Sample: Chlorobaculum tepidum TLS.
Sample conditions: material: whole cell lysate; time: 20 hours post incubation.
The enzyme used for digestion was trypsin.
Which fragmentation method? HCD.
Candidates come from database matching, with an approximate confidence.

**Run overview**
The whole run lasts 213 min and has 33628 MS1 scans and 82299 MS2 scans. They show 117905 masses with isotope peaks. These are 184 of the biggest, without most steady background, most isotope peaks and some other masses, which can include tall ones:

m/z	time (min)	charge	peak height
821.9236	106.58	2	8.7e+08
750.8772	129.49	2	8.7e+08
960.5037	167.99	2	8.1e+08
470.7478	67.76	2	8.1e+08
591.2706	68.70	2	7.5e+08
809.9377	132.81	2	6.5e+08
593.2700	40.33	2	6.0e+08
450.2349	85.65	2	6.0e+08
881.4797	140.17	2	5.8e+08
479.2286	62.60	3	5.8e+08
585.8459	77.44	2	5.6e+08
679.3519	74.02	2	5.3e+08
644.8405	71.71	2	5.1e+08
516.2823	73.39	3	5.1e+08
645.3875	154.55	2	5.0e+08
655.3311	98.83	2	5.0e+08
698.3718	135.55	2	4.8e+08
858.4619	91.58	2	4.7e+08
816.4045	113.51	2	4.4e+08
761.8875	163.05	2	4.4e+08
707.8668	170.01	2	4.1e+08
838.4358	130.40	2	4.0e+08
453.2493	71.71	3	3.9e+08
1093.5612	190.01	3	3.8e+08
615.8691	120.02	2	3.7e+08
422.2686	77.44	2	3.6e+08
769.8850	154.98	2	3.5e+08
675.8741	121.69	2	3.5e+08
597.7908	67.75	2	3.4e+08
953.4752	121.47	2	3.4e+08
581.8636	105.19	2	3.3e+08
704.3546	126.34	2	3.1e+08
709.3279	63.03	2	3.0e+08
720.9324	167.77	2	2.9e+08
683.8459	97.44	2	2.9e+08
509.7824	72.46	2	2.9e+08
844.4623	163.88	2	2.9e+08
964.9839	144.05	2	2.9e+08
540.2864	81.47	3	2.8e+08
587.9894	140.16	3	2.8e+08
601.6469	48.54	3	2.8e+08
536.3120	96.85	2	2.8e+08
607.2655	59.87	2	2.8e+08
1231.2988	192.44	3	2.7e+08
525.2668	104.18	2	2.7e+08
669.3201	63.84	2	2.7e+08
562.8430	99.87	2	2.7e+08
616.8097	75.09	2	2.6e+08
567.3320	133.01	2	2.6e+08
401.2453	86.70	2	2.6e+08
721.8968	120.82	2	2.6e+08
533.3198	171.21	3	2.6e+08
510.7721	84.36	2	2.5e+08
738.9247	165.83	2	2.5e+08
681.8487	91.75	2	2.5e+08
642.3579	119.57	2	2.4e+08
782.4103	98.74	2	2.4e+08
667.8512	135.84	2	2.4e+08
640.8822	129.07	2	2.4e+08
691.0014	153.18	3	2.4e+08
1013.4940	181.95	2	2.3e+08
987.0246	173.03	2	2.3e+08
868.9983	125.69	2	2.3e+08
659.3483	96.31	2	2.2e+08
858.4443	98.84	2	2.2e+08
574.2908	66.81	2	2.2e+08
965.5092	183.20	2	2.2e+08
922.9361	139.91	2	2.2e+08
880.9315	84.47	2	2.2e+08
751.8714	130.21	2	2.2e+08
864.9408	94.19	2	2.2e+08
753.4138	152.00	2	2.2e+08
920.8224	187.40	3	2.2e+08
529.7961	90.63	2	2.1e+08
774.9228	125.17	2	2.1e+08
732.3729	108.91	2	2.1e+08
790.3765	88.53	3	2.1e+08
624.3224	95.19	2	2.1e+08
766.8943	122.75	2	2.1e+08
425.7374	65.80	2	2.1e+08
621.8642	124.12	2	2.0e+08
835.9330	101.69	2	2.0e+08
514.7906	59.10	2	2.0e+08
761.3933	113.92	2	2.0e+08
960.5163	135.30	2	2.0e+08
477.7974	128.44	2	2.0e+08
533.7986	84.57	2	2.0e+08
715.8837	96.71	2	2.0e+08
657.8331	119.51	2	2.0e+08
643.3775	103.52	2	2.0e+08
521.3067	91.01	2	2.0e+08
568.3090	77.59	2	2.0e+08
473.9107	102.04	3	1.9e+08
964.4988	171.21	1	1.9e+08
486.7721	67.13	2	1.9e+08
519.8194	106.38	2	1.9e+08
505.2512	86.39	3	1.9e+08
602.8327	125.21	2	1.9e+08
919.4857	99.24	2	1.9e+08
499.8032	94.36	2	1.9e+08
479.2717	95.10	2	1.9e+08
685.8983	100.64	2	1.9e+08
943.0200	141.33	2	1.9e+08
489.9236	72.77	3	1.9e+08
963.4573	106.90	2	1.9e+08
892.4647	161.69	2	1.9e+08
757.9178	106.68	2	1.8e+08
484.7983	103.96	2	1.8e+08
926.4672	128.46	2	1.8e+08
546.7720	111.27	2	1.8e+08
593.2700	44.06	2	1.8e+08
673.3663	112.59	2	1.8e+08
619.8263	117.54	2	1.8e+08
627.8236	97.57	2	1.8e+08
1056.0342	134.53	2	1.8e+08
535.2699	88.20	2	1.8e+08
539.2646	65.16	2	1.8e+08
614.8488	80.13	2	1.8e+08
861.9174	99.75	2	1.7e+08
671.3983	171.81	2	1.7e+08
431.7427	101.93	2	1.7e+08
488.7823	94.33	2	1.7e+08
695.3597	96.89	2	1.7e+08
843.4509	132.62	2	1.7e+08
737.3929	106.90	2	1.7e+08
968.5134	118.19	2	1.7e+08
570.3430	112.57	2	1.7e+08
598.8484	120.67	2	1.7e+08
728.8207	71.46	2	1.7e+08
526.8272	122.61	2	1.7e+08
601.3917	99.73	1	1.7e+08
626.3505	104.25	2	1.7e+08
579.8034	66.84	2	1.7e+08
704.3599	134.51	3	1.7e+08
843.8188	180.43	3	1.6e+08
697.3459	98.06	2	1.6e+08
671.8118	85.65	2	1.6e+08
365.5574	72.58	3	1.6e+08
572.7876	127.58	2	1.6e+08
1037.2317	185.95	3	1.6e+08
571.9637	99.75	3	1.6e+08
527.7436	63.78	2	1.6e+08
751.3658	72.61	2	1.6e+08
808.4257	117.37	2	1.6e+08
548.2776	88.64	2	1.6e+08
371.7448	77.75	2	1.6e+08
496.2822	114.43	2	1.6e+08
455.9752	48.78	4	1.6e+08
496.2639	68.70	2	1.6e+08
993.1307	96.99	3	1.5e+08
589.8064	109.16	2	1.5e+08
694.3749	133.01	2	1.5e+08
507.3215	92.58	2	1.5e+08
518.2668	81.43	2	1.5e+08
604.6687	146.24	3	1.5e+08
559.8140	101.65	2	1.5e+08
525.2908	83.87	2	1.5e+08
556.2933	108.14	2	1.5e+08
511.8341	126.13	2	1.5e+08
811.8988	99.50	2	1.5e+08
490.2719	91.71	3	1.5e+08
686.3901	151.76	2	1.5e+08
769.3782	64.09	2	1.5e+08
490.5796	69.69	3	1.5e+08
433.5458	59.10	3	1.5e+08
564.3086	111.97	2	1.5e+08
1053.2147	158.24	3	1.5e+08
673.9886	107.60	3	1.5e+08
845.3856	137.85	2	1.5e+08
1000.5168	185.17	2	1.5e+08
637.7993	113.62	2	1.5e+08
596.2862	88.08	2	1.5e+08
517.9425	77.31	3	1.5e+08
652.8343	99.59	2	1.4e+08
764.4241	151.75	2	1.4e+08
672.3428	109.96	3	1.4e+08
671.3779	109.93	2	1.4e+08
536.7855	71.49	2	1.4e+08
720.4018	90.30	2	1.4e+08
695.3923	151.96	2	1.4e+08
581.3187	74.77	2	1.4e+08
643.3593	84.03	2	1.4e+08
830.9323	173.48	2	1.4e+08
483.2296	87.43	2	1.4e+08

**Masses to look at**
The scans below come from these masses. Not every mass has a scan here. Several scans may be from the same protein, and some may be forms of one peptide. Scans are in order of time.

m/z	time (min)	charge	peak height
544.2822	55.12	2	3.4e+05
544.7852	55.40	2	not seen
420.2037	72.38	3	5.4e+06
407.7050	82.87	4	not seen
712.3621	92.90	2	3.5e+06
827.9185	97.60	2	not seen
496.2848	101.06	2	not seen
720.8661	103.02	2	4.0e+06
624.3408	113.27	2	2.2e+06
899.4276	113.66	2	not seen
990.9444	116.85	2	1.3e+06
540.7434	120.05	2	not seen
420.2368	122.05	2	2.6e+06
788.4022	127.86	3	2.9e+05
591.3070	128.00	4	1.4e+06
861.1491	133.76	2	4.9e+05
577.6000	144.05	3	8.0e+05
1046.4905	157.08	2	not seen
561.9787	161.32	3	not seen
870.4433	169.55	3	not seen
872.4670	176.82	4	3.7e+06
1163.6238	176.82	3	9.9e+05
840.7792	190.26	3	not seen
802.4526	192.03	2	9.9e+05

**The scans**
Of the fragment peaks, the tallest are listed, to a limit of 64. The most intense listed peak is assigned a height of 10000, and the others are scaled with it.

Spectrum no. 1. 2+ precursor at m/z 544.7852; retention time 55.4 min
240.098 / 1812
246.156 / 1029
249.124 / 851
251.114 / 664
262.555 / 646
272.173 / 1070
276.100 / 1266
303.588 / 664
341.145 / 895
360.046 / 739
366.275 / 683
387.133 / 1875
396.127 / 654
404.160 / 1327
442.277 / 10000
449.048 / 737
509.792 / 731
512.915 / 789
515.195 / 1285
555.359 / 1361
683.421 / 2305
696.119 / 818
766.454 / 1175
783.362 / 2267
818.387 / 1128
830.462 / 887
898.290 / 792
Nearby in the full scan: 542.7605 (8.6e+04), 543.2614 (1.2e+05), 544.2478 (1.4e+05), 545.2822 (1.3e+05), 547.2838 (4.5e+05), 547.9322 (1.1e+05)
Candidate: EQM[+15.9949]QIPVAR picked at isotope +1
Estimated confidence: confident, 99%
Could also be: n/a
Matched peaks: 240.098 b2-H2O, 246.156 y2, 276.100 int(QM[+15.9949]), 341.145 b3-CH4SO, 387.133 b3-H2O, 404.160 int(QM[+15.9949]Q), 442.277 y4, 515.195 b4-H2O, 555.359 y5, 683.421 y6, 766.454 y7-CH4SO, 830.462 y7

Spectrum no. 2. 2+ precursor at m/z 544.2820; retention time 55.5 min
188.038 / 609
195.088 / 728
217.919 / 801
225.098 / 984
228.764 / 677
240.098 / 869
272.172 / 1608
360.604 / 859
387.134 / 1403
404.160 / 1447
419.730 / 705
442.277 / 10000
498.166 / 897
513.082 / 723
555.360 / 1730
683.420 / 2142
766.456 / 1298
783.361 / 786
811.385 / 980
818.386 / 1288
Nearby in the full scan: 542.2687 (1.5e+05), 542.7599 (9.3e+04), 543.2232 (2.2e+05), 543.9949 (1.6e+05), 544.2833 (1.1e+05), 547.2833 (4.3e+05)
Candidate: EQM[+15.9949]QIPVAR
Estimated confidence: probable, 90%
Could also be: n/a
Matched peaks: 240.098 b2-H2O, 387.134 b3-H2O, 404.160 int(QM[+15.9949]Q), 442.277 y4, 555.360 y5, 683.420 y6, 766.456 y7-CH4SO

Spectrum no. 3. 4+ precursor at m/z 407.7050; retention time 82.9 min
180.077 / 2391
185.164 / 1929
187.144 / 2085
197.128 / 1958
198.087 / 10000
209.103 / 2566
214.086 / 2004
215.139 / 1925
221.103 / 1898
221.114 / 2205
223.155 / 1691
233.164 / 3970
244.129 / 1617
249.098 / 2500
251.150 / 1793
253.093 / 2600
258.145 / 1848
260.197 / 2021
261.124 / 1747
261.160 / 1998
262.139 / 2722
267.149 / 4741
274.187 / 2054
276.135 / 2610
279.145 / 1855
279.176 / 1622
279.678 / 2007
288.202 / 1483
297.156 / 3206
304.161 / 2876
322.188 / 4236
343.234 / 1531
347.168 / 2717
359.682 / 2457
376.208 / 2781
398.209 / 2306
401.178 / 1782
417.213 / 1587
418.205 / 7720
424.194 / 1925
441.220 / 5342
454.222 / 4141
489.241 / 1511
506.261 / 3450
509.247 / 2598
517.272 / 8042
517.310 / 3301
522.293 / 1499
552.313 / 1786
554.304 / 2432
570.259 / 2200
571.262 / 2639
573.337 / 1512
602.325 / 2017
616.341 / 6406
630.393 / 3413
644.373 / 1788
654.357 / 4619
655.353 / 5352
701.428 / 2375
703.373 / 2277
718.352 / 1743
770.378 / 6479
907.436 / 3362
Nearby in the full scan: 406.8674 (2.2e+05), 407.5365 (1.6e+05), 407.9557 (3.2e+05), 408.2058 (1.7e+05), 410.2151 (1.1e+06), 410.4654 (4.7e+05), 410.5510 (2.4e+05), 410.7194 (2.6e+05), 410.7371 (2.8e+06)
Candidate: FFQAVQHDTLHER
Estimated confidence: confident, 99%
Could also be: n/a
Matched peaks: 221.114 y3 2+, 267.149 a2, 304.161 y2, 424.194 y3-NH3, 441.220 y3, 454.222 y7 2+, 509.247 y8-H2O 2+, 554.304 y4, 655.353 y5, 770.378 y6, 907.436 y7

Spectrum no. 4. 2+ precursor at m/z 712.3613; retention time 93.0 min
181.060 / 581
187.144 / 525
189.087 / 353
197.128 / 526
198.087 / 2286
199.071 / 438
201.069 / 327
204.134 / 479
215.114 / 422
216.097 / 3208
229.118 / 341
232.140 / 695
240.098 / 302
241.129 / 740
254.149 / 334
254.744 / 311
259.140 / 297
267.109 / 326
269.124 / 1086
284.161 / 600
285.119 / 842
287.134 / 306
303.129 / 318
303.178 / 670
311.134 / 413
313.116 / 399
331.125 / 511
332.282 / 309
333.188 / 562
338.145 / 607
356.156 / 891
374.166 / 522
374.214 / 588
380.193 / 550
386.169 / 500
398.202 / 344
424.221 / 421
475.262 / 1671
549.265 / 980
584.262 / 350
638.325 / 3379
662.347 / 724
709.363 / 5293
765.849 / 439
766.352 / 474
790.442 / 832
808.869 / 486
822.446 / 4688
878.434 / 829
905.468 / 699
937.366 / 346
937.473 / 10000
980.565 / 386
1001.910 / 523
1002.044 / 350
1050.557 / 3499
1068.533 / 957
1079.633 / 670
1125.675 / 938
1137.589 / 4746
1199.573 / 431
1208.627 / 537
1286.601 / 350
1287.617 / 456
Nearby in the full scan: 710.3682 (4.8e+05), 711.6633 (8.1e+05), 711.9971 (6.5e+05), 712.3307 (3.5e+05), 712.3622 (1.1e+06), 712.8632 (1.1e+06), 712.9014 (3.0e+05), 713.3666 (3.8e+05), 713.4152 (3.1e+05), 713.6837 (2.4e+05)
Candidate: AGSASIDLAYTAAGR
Estimated confidence: confident, 99%
Could also be: n/a
Matched peaks: 198.087 b3-H2O, 215.114 y2-NH3, 216.097 b3, 229.118 int(ID), 232.140 y2, 259.140 a4, 269.124 b4-H2O, 287.134 b4, 303.129 int(GSAS), 303.178 y3, 356.156 b5-H2O, 374.166 b5, 374.214 y4, 475.262 y5, 584.262 b7-H2O, 638.325 y6, 709.363 y7, 822.446 y8, 937.473 y9, 1050.557 y10, 1137.589 y11, 1208.627 y12

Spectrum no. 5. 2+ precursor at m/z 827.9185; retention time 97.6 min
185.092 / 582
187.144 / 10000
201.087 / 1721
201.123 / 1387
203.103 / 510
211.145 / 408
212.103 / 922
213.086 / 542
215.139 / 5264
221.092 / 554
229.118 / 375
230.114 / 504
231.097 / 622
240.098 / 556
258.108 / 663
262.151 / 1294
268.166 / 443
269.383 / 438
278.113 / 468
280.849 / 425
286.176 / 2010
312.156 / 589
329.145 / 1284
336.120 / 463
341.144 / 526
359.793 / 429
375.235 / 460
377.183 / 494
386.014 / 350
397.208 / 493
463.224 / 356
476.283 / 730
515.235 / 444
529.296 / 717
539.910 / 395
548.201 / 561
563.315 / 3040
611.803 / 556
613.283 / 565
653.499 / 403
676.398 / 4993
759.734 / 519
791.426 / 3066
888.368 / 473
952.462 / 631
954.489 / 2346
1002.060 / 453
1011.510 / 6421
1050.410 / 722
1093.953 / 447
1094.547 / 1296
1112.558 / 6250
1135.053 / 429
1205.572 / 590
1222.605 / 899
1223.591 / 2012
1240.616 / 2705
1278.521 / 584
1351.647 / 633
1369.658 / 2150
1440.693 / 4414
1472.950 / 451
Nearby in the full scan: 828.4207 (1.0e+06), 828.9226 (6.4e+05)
Candidate: TIAEQTGYDISTISR
Estimated confidence: confident, 99%
Could also be: n/a
Matched peaks: 187.144 a2, 201.087 int(AE), 201.123 int(IS), 212.103 int(QT-H2O), 215.139 b2, 221.092 int(GY), 229.118 int(DI), 230.114 int(QT), 240.098 int(EQ-H2O), 258.108 int(EQ), 262.151 y2, 268.166 b3-H2O, 286.176 b3, 329.145 int(AEQ), 336.120 int(GYD), 375.235 y3, 397.208 b4-H2O, 476.283 y4, 563.315 y5, 611.803 y11-H2O 2+, 676.398 y6, 791.426 y7, 954.489 y8, 1011.510 y9, 1094.547 y10-H2O, 1112.558 y10, 1222.605 y11-H2O, 1223.591 y11-NH3, 1240.616 y11, 1351.647 y12-H2O, 1369.658 y12, 1440.693 y13

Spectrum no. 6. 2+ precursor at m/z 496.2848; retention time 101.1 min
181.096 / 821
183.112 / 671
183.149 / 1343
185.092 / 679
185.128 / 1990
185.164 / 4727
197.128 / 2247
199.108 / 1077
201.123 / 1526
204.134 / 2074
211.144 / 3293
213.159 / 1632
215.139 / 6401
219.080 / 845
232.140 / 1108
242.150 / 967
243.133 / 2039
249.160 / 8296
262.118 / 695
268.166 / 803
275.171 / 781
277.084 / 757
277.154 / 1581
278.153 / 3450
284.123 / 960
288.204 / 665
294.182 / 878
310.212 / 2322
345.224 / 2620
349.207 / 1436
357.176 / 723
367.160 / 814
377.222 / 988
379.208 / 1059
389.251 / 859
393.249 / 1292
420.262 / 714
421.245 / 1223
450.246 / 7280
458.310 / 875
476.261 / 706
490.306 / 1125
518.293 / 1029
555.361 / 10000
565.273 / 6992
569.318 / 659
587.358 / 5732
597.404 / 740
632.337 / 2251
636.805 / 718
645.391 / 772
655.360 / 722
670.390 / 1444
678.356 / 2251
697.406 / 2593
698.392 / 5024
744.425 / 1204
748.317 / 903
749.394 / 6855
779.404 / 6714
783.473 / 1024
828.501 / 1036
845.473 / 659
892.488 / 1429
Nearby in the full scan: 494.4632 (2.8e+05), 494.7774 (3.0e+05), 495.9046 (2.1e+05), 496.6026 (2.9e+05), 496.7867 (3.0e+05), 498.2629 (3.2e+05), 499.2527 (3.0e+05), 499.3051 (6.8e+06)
Candidate: YLQPLVMK
Estimated confidence: confident, 99%
Could also be: n/a
Matched peaks: 249.160 a2, 277.154 b2, 278.153 y2, 294.182 y5 2+, 310.212 int(PLV), 377.222 y3, 490.306 y4, 587.358 y5, 698.392 y6-NH3, 828.501 y7
Probable co-eluting peptide: LAM[+15.9949]EDKLDPIIGR (3+), giving 185.128 b2, 232.140 y2, 345.224 y3, 458.310 y4, 555.361 y5, 670.390 y6, 783.473 y7

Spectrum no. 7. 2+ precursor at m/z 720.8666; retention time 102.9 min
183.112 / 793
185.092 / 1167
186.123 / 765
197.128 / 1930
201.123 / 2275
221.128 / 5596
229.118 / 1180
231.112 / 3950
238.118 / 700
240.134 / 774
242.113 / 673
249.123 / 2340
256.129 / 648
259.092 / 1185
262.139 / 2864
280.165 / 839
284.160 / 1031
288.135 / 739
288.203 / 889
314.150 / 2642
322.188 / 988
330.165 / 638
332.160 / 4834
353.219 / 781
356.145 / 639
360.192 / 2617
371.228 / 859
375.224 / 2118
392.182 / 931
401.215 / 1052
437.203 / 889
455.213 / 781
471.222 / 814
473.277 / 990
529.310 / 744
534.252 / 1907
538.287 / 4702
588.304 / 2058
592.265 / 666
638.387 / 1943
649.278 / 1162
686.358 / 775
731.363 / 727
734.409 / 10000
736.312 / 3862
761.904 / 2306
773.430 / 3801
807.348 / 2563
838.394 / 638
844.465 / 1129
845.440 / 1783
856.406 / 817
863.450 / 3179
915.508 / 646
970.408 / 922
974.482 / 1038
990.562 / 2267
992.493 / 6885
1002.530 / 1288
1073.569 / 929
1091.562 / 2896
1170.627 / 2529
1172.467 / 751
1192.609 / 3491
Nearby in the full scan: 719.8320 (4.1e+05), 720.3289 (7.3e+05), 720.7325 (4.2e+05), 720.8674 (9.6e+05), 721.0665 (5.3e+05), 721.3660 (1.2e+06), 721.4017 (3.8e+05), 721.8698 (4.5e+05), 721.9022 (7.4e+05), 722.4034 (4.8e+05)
Candidate: FTTVEEPVYLDK
Estimated confidence: confident, 99%
Could also be: n/a
Matched peaks: 183.112 int(TV-H2O), 197.128 int(PV), 201.123 int(TV), 221.128 a2, 229.118 int(VE), 231.112 b2-H2O, 249.123 b2, 259.092 int(EE), 262.139 y2, 330.165 int(TVE), 332.160 b3-H2O, 356.145 int(EEP), 360.192 int(PVY), 375.224 y3, 392.182 int(YLD), 455.213 int(VEEP), 473.277 int(PVYL), 538.287 y4, 588.304 int(PVYLD), 734.409 y6, 845.440 y7-H2O, 863.450 y7, 974.482 y8-H2O, 992.493 y8, 1091.562 y9, 1192.609 y10

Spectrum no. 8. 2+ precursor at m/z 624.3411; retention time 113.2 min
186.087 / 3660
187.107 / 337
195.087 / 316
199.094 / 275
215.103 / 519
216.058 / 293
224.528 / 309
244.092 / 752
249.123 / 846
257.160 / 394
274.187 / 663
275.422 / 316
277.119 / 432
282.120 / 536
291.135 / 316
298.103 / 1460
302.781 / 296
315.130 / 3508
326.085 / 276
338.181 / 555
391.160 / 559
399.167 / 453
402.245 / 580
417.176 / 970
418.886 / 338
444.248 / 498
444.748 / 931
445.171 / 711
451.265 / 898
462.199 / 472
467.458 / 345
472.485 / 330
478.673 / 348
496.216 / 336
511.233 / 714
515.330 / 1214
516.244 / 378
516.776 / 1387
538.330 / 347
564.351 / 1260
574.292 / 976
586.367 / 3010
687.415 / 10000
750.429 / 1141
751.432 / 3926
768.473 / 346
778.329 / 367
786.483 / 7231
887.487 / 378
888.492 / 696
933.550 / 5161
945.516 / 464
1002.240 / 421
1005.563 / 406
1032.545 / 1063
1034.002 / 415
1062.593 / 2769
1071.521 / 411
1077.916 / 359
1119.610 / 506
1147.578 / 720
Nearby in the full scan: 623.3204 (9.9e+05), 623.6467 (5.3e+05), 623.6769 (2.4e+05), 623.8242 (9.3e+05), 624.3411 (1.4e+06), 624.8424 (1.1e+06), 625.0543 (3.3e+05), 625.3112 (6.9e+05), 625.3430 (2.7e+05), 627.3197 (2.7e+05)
Candidate: ANEFVTALQVR
Estimated confidence: confident, 99%
Could also be: n/a
Matched peaks: 186.087 b2, 244.092 int(NE), 249.123 int(EF-CO), 257.160 y2-NH3, 274.187 y2, 277.119 int(EF), 298.103 b3-NH3, 315.130 b3, 391.160 int(NEF), 402.245 y3, 445.171 b4-NH3, 462.199 b4, 515.330 y4, 586.367 y5, 687.415 y6, 768.473 y7-H2O, 786.483 y7, 933.550 y8, 1062.593 y9

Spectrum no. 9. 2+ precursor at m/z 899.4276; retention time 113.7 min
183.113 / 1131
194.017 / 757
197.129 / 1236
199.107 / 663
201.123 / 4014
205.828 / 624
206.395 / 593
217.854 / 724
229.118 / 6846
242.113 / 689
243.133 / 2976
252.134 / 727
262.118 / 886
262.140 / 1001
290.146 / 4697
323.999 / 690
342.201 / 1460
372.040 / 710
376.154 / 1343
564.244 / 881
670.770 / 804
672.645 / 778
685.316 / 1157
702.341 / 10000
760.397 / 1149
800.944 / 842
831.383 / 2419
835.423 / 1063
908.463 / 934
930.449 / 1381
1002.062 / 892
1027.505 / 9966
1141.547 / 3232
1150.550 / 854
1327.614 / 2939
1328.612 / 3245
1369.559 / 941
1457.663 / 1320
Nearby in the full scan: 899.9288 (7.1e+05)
Candidate: DLIEGENPVEPLSDDR
Estimated confidence: confident, 99%
Could also be: n/a
Matched peaks: 197.129 int(PV), 201.123 a2, 229.118 b2, 243.133 int(IE), 290.146 y2, 342.201 b3, 685.316 y6-NH3, 702.341 y6, 831.383 y7, 930.449 y8, 1027.505 y9, 1141.547 y10, 1327.614 y12, 1328.612 y12 13C

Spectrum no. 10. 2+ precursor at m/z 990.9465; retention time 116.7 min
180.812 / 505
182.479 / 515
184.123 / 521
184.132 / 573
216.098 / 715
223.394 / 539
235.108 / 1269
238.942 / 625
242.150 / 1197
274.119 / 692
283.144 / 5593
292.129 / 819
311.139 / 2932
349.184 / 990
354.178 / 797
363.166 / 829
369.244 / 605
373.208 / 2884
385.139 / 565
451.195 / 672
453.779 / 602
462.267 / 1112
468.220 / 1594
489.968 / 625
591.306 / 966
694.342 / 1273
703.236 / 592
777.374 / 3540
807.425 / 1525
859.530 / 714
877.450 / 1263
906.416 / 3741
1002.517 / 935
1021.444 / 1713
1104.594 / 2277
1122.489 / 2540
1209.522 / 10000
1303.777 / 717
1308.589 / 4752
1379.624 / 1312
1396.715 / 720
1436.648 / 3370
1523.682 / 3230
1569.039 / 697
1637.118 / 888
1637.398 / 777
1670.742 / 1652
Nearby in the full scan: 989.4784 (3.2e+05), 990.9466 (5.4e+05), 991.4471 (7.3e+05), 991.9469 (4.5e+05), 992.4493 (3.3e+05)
Candidate: YFFSGAVSTDEGEELSSR
Estimated confidence: confident, 99%
Could also be: n/a
Matched peaks: 216.098 int(SGA), 235.108 int(FS), 274.119 int(FSG-H2O), 283.144 a2, 292.129 int(FSG), 311.139 b2, 349.184 y3, 363.166 int(FSGA), 462.267 y4, 591.306 y5, 777.374 y7, 906.416 y8, 1021.444 y9, 1122.489 y10, 1209.522 y11, 1308.589 y12, 1379.624 y13, 1436.648 y14, 1523.682 y15, 1670.742 y16

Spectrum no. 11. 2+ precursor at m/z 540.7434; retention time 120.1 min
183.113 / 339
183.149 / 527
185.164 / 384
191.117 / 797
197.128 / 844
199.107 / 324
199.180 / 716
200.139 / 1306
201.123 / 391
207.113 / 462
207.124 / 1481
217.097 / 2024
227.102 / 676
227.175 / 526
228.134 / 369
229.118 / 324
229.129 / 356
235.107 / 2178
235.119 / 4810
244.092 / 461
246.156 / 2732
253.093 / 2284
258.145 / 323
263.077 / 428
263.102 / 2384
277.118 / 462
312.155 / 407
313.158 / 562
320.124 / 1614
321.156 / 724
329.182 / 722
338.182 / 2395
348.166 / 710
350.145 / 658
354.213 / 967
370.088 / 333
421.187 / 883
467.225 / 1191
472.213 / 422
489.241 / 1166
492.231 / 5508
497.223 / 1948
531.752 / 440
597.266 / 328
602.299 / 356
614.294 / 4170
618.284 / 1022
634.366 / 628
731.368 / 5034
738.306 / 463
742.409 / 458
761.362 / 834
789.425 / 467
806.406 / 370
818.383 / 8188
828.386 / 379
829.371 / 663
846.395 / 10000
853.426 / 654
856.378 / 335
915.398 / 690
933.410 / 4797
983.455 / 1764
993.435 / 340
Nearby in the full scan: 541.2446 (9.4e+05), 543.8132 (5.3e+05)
Candidate: FDGFFEYR
Estimated confidence: confident, 99%
Could also be: n/a
Matched peaks: 235.107 a2, 263.102 b2, 320.124 b3, 321.156 y2-NH3, 338.182 y2, 467.225 y3, 597.266 y4-NH3, 614.294 y4, 761.362 y5, 818.383 y6, 915.398 y7-H2O, 933.410 y7

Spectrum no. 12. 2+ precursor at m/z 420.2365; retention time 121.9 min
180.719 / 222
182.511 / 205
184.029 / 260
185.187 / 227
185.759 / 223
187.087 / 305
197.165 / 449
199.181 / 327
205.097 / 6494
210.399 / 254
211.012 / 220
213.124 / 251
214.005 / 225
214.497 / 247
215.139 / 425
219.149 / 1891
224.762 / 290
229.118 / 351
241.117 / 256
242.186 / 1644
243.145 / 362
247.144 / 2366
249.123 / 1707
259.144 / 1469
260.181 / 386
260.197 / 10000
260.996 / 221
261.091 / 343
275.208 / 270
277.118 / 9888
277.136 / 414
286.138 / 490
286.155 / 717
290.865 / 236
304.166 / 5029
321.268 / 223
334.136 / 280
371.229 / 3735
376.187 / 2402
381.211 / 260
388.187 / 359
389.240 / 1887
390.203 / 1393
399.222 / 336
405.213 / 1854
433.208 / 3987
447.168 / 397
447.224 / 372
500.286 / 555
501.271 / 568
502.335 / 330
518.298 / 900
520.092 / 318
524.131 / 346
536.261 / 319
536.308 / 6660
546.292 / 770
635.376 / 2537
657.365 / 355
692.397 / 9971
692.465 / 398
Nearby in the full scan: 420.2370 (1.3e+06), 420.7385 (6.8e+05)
Candidate: FGVFELK
Estimated confidence: confident, 99%
Could also be: n/a
Matched peaks: 187.087 b2-H2O, 205.097 b2, 219.149 int(VF-CO), 242.186 y2-H2O, 247.144 int(VF), 249.123 int(FE-CO), 260.197 y2, 277.118 int(FE), 286.155 b3-H2O, 304.166 b3, 371.229 y3-H2O, 376.187 int(VFE), 389.240 y3, 390.203 int(FEL), 433.208 int(GVFE), 518.298 y4-H2O, 536.308 y4, 635.376 y5, 692.397 y6

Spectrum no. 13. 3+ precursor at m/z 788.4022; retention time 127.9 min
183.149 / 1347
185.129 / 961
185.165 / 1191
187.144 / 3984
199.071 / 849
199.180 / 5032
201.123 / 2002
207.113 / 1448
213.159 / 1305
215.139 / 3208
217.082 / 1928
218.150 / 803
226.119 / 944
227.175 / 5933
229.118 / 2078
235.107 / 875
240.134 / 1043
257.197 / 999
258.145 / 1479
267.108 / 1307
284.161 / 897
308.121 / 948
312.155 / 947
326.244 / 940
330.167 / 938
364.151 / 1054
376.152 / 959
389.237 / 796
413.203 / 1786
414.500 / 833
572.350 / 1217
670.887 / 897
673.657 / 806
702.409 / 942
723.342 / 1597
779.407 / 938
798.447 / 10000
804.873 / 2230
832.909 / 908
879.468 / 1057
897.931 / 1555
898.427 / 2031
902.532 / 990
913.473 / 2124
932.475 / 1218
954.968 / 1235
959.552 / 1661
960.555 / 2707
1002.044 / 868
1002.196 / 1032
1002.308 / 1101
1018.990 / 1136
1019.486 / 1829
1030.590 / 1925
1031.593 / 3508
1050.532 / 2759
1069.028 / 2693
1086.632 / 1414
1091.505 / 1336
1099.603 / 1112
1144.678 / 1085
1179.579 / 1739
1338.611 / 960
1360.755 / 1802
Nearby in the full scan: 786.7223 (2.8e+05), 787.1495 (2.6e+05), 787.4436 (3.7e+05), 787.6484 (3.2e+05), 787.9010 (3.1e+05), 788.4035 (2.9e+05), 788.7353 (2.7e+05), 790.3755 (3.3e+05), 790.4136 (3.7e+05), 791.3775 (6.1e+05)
Candidate: LLVELSVYEHEHDPEAVGVAR picked at isotope +1
Estimated confidence: probable, 90%
Could also be: n/a
Matched peaks: 199.180 a2, 227.175 b2, 312.155 int(ELS-H2O), 326.244 b3, 330.167 int(ELS), 572.350 y6, 723.342 y13 2+, 798.447 y8, 804.873 y14 2+, 897.931 y16 2+, 898.427 y16 2+ 13C, 913.473 y9, 1018.990 y18 2+, 1019.486 y18 2+ 13C, 1050.532 y10, 1179.579 y11

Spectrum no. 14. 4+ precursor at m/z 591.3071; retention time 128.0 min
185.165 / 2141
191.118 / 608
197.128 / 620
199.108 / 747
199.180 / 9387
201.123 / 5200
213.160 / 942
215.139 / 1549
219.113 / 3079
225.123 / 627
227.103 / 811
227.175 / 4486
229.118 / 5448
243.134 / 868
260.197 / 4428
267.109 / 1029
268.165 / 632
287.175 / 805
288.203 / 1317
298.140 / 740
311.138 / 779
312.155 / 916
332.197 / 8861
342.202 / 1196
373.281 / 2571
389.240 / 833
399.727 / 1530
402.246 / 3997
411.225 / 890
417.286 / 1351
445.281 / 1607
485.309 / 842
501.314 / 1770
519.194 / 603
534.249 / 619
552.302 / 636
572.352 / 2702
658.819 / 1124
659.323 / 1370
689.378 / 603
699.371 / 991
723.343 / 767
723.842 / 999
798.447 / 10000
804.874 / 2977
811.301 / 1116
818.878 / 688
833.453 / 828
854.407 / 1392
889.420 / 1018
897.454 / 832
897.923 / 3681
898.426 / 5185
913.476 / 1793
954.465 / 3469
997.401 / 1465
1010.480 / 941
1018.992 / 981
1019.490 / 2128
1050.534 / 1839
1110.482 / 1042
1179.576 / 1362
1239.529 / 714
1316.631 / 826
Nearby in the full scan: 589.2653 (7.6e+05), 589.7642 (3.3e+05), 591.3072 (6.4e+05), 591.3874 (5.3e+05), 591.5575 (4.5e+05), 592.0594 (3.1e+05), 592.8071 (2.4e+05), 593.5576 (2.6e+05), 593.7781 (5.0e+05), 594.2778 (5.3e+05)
Candidate: LLVELSVYEHEHDPEAVGVAR
Estimated confidence: confident, 99%
Could also be: n/a
Matched peaks: 185.165 int(LV-CO), 199.108 int(PE-CO), 199.180 a2, 201.123 int(LS), 213.160 int(LV), 215.139 int(EL-CO), 225.123 int(EL-H2O), 227.103 int(PE), 227.175 b2, 229.118 int(VE), 243.134 int(EL), 267.109 int(EH), 298.140 int(PEA), 342.202 int(LVE), 399.727 y8 2+, 402.246 y4, 501.314 y5, 519.194 int(HEHD), 572.352 y6, 658.819 y12 2+, 659.323 y12 2+ 13C, 723.343 y13 2+, 723.842 y13 2+ 13C, 798.447 y8, 804.874 y14 2+, 854.407 y15 2+, 897.923 y16 2+, 898.426 y16 2+ 13C, 913.476 y9, 954.465 y17 2+, 1010.480 y18-NH3 2+, 1018.992 y18 2+, 1019.490 y18 2+ 13C, 1050.534 y10, 1179.576 y11, 1316.631 y12

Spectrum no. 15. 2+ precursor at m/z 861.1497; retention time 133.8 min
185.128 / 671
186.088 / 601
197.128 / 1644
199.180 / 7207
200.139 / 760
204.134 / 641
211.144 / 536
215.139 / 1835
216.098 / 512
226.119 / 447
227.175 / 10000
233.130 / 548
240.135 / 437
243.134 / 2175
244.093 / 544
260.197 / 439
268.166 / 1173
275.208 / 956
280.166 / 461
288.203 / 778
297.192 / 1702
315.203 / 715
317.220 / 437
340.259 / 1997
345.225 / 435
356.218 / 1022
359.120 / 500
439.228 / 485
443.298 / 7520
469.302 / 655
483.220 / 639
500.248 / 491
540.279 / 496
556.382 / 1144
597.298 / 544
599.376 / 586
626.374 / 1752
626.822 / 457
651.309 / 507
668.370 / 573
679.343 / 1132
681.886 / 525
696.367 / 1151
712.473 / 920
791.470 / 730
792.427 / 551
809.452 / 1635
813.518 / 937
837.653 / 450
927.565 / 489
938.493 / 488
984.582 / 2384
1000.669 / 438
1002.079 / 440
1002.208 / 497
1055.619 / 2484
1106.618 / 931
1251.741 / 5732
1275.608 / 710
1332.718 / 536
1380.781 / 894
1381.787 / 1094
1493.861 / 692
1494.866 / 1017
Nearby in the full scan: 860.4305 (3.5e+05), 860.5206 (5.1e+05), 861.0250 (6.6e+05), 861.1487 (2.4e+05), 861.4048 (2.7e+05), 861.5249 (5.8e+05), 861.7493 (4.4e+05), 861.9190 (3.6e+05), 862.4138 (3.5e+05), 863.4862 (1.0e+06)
Candidate: not identified

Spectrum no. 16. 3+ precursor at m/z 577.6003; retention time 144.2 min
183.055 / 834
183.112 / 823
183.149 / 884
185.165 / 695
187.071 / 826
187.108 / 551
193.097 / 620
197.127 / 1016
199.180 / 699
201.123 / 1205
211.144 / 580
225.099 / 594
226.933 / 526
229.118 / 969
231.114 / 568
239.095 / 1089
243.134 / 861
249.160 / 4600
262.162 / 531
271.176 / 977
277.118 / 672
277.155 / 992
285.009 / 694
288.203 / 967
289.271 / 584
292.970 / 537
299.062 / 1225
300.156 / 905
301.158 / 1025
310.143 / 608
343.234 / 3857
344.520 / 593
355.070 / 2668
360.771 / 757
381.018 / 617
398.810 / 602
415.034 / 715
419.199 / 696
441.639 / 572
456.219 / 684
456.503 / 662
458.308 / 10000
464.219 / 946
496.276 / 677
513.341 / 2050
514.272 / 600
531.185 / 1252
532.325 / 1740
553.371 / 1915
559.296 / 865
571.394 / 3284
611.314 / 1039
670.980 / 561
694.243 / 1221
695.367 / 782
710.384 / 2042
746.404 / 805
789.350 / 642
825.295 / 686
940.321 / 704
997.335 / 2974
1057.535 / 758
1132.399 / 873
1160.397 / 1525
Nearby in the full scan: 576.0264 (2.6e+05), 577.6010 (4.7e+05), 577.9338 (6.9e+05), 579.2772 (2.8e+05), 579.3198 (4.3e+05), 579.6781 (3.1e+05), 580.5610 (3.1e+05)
Candidate: DYDHYMDGYIGLLR
Estimated confidence: confident, 99%
Could also be: n/a
Matched peaks: 271.176 y2-NH3, 288.203 y2, 458.308 y4, 531.185 b4, 571.394 y5, 694.243 b5, 825.295 b6, 940.321 b7, 997.335 b8, 1132.399 a9, 1160.397 b9

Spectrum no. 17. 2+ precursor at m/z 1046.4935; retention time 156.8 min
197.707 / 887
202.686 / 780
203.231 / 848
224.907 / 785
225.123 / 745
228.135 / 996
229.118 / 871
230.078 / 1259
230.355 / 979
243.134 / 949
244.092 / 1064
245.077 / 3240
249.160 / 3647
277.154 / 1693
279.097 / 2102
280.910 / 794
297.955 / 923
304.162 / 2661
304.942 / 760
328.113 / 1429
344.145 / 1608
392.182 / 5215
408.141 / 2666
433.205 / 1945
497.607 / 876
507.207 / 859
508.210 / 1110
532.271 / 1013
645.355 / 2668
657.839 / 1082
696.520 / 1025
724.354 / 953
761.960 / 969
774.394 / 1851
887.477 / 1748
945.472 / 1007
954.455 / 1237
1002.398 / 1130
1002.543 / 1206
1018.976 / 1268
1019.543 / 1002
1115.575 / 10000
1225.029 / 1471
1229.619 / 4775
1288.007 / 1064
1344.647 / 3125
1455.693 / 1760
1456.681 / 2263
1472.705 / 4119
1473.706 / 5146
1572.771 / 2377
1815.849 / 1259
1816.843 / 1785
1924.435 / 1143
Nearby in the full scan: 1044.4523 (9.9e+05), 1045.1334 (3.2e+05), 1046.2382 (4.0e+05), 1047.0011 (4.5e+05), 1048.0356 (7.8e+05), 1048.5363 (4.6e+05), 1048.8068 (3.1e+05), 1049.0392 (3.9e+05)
Candidate: IYDEVQDNPMLELVEER
Estimated confidence: probable, 90%
Could also be: n/a
Matched peaks: 225.123 int(LE-H2O), 228.135 int(VQ), 229.118 int(EV), 230.078 int(DN), 243.134 int(LE), 244.092 int(QD), 245.077 int(DE), 249.160 a2, 277.154 b2, 279.097 int(YD), 304.162 y2, 344.145 int(DEV), 392.182 b3, 408.141 int(YDE), 433.205 y3, 507.207 int(YDEV), 532.271 y4, 645.355 y5, 774.394 y6, 887.477 y7, 1115.575 y9, 1229.619 y10, 1344.647 y11, 1472.705 y12, 1473.706 y12 13C, 1815.849 y15, 1816.843 y15 13C

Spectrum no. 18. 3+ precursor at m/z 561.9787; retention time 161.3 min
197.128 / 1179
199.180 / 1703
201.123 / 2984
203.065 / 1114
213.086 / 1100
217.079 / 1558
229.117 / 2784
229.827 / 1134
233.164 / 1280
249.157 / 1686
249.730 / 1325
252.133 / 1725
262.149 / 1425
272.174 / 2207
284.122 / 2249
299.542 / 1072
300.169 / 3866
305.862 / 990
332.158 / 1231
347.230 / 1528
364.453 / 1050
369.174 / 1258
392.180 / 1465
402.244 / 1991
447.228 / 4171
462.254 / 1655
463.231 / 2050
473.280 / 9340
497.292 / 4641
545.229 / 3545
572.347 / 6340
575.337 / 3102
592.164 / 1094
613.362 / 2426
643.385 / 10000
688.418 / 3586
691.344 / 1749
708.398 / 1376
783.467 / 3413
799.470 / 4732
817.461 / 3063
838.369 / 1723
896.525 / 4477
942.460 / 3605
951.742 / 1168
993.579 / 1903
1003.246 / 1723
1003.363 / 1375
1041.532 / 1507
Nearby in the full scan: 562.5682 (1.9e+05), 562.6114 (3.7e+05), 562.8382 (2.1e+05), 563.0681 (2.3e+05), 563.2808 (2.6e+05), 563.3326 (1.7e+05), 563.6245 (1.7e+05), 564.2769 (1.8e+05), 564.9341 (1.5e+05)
Candidate: IWYLDPPGVAVANLR
Estimated confidence: confident, 99%
Could also be: n/a
Matched peaks: 201.123 int(LD-CO), 213.086 int(DP), 229.117 int(LD), 252.133 int(PPG), 272.174 a2, 300.169 b2, 392.180 int(YLD), 402.244 y3, 462.254 y13 3+, 463.231 b3, 473.280 y4, 497.292 y10 2+, 572.347 y5, 643.385 y6, 691.344 b5, 799.470 y8, 896.525 y9, 942.460 b8, 993.579 y10, 1041.532 b9

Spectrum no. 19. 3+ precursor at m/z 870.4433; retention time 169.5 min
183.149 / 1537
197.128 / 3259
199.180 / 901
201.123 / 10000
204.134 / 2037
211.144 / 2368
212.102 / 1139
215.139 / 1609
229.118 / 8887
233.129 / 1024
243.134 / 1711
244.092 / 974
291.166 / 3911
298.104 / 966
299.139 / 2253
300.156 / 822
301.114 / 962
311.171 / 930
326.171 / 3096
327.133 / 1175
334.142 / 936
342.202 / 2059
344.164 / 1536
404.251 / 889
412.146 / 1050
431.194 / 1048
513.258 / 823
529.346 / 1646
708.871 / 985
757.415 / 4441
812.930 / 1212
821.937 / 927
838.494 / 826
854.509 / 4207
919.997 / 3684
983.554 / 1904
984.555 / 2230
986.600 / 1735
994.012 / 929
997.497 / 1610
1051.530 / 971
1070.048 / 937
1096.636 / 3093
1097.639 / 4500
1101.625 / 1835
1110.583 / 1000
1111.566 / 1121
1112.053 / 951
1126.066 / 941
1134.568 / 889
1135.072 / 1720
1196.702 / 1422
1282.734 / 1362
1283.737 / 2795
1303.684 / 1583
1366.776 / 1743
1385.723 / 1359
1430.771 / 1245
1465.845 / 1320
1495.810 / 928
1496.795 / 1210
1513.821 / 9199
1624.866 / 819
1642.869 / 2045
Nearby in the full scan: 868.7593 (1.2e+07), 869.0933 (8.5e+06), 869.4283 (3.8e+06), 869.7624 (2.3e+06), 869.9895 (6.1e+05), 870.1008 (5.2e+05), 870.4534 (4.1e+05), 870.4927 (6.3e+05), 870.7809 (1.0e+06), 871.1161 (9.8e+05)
Compared with scan 9, this peptide measures about 811.47 Da heavier. The peaks in common include scan 9's b2 and b3. Shifted by that mass: that scan's y2 to 1101.625 (y10 here), y6 to 1513.821 (y14 here), y7 to 1642.869 (y15 here).
Candidate: DLIEGENPVEPLSDDRLAELLSGK
Estimated confidence: probable, 90%
Could also be: n/a
Matched peaks: 197.128 int(PV), 201.123 a2, 204.134 y2, 212.102 int(NP), 215.139 int(IE-CO), 229.118 b2, 243.134 int(IE), 244.092 int(EN), 291.166 y3, 300.156 int(IEG), 301.114 int(GEN), 311.171 int(NPV), 326.171 int(PVE), 342.202 b3, 404.251 y4, 757.415 y14 2+, 812.930 y15-H2O 2+, 821.937 y15 2+, 919.997 y17 2+, 986.600 y9, 1070.048 y20 2+, 1101.625 y10, 1126.066 y21-NH3 2+, 1134.568 y21 2+, 1135.072 y21 2+ 13C, 1303.684 y12, 1495.810 y14-H2O, 1496.795 y14-NH3, 1513.821 y14, 1624.866 y15-H2O, 1642.869 y15
Probable co-eluting peptide: LPVM[+15.9949]SVLEPLDAVALR (2+), giving 211.144 b2, 529.346 y5, 854.509 y8, 983.554 y9, 1096.636 y10, 1282.734 y12

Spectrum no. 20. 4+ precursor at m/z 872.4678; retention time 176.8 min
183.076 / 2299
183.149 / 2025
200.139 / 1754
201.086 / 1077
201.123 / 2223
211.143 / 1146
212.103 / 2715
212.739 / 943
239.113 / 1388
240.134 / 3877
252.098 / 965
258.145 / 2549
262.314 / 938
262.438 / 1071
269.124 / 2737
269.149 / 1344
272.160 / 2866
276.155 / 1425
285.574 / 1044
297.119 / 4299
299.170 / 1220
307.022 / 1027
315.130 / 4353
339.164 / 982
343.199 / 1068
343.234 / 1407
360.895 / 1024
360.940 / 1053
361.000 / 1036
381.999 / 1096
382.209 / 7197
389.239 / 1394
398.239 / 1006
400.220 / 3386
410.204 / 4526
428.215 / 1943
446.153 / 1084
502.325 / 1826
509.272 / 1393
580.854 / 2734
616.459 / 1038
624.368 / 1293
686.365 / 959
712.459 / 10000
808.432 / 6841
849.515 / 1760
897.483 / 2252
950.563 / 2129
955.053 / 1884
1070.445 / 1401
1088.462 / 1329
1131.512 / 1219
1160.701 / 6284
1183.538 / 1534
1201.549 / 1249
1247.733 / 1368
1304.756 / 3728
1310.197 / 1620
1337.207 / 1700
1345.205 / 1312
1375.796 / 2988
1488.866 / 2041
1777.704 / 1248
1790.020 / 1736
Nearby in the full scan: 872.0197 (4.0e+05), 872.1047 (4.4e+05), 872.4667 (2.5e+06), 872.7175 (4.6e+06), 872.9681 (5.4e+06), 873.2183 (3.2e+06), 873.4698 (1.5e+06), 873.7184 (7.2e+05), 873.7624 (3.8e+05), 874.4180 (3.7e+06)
Candidate: EAGGIVTGIAGSDDVFAHTSILAGSPLTHPLLLEK
Estimated confidence: probable, 90%
Could also be: n/a
Matched peaks: 183.076 b2-H2O, 183.149 int(PL-CO), 201.086 b2, 201.123 int(VT), 211.143 int(PL), 239.113 int(HT), 258.145 y2-H2O, 272.160 int(TGI), 276.155 y2, 297.119 b4-H2O, 299.170 int(AGGI), 315.130 b4, 343.199 int(TGIA), 389.239 y3, 400.220 a5, 410.204 b5-H2O, 428.215 b5, 502.325 y4, 509.272 b6-H2O, 580.854 y10 2+, 624.368 y11 2+, 712.459 y6, 849.515 y7, 950.563 y8, 955.053 y18-H2O 2+, 1160.701 y10, 1247.733 y11, 1304.756 y12, 1345.205 y26 2+, 1375.796 y13, 1488.866 y14, 1790.020 y17

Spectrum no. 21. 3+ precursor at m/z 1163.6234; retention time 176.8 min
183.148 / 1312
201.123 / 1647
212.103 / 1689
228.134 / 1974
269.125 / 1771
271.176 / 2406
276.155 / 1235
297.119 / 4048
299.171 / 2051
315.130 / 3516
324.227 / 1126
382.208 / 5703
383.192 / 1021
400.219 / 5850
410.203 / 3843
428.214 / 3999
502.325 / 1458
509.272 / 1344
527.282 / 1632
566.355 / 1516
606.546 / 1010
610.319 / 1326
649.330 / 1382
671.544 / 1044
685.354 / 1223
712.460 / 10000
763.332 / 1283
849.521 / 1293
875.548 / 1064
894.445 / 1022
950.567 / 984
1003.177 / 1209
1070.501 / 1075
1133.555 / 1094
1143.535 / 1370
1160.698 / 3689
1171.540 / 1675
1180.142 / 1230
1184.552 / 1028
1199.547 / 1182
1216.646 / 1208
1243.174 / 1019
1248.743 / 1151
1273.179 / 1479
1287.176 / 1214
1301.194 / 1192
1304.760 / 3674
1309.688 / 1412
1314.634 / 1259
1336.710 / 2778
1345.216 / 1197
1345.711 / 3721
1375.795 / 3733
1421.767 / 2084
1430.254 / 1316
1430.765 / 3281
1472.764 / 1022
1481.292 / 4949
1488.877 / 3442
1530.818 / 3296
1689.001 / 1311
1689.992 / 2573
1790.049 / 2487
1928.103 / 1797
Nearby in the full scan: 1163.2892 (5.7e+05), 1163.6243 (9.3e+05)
Candidate: EAGGIVTGIAGSDDVFAHTSILAGSPLTHPLLLEK picked at isotope +2
Estimated confidence: confident, 99%
Could also be: n/a
Matched peaks: 201.123 int(VT), 228.134 int(GGI), 276.155 y2, 297.119 b4-H2O, 299.171 int(AGGI), 315.130 b4, 324.227 int(PLL), 400.219 a5, 410.203 b5-H2O, 428.214 b5, 502.325 y4, 509.272 b6-H2O, 527.282 b6, 566.355 int(PLLLE), 610.319 b7-H2O, 685.354 b8, 712.460 y6, 849.521 y7, 950.567 y8, 1160.698 y10, 1180.142 y22 2+, 1301.194 y25-NH3 2+, 1304.760 y12, 1309.688 y25 2+, 1336.710 y26-NH3 2+, 1345.216 y26 2+, 1345.711 y26 2+ 13C, 1375.795 y13, 1421.767 y28-NH3 2+, 1430.254 y28 2+, 1430.765 y28 2+ 13C, 1488.877 y14, 1689.001 y16, 1689.992 y16 13C, 1790.049 y17

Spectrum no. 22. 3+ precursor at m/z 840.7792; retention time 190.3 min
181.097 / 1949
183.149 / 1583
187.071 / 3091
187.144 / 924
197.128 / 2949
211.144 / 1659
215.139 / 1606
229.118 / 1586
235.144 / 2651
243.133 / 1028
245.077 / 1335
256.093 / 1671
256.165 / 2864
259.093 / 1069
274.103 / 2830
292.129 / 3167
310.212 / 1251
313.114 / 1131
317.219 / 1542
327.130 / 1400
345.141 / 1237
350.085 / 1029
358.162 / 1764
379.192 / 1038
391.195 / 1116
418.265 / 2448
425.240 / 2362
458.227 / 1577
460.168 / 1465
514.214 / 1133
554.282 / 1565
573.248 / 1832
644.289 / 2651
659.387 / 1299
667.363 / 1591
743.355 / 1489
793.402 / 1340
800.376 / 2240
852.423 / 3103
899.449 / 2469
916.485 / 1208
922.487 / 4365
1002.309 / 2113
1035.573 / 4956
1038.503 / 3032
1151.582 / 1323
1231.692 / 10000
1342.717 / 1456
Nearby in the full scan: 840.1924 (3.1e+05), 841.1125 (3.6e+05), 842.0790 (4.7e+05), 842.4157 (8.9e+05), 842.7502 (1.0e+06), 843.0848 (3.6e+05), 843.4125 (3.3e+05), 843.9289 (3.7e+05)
Candidate: DASGELAVGVVYQPVLDELFTAVK
Estimated confidence: confident, 99%
Could also be: n/a
Matched peaks: 187.071 b2, 197.128 int(PV), 215.139 int(EL-CO), 229.118 int(LD), 243.133 int(EL), 245.077 int(DE), 256.093 b3-H2O, 256.165 int(VGV), 274.103 b3, 292.129 int(YQ), 310.212 int(PVL), 313.114 b4-H2O, 317.219 y3, 345.141 int(ASGE), 358.162 int(LDE), 391.195 int(VYQ), 418.265 y4, 425.240 int(PVLD), 460.168 b5, 554.282 int(PVLDE), 573.248 b6, 644.289 b7, 667.363 int(PVLDEL), 743.355 b8, 800.376 b9, 899.449 b10, 922.487 y8, 1035.573 y9, 1231.692 y11, 1342.717 y12-NH3

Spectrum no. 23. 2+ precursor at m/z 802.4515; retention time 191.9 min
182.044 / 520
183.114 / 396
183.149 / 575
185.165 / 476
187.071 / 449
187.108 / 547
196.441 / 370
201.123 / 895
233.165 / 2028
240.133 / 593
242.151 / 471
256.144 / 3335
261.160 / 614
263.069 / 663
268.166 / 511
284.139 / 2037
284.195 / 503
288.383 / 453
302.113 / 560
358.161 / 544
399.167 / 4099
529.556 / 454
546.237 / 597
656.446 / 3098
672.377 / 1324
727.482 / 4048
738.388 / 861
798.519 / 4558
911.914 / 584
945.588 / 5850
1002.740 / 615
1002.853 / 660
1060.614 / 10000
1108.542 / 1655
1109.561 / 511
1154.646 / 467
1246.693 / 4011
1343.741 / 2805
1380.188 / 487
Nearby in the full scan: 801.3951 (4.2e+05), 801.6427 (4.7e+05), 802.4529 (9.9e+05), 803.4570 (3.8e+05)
Candidate: LFPWDFAAGVLLVR
Estimated confidence: confident, 99%
Could also be: n/a
Matched peaks: 233.165 a2, 256.144 int(PW-CO), 261.160 b2, 284.139 int(PW), 302.113 int(WD), 399.167 int(PWD), 546.237 int(FPWD), 656.446 y6, 672.377 y12 2+, 727.482 y7, 798.519 y8, 945.588 y9, 1060.614 y10, 1246.693 y11, 1343.741 y12

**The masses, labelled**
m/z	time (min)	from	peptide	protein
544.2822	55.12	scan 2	EQM[+15.9949]QIPVAR	rpoN
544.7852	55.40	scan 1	EQM[+15.9949]QIPVAR picked at isotope +1	rpoN
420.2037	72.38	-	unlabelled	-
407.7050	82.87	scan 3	FFQAVQHDTLHER	rpoN
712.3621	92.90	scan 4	AGSASIDLAYTAAGR	suhB
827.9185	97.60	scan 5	TIAEQTGYDISTISR	rpoN
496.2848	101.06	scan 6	YLQPLVMK	rpoN
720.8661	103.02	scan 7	FTTVEEPVYLDK	cobP
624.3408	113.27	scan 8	ANEFVTALQVR	rpoN
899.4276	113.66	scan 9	DLIEGENPVEPLSDDR	rpoN
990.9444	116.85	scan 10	YFFSGAVSTDEGEELSSR	rpoN
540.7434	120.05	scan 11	FDGFFEYR	suhB
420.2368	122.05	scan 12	FGVFELK	rpoN
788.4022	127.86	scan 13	LLVELSVYEHEHDPEAVGVAR picked at isotope +1	rpoN
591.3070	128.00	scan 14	LLVELSVYEHEHDPEAVGVAR	rpoN
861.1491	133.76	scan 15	unlabelled	-
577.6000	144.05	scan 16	DYDHYMDGYIGLLR	suhB
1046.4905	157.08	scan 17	IYDEVQDNPMLELVEER	rpoN
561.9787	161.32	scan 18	IWYLDPPGVAVANLR	rpoN
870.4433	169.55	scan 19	DLIEGENPVEPLSDDRLAELLSGK	rpoN
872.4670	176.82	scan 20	EAGGIVTGIAGSDDVFAHTSILAGSPLTHPLLLEK	suhB
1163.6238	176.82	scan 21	EAGGIVTGIAGSDDVFAHTSILAGSPLTHPLLLEK picked at isotope +2	suhB
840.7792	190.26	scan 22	DASGELAVGVVYQPVLDELFTAVK	suhB
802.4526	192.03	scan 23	LFPWDFAAGVLLVR	suhB

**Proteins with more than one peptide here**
- Scans 1, 2, 3, 5, 6, 8, 9, 10, 12, 13, 14, 17, 18 and 19: 12 peptides of RNA polymerase sigma-54 factor (rpoN, Q8KD61). These scans cover residues 36-52, 112-124, 186-200, 203-223, 333-343, 368-390, 401-425, 433-456 and 470-478 of its 484 residues.
- Scans 4, 11, 16, 20, 21, 22 and 23: 6 peptides of Inositol-1-monophosphatase (suhB, Q8KBX1). These scans cover residues 106-129, 161-174 and 186-257 of its 264 residues.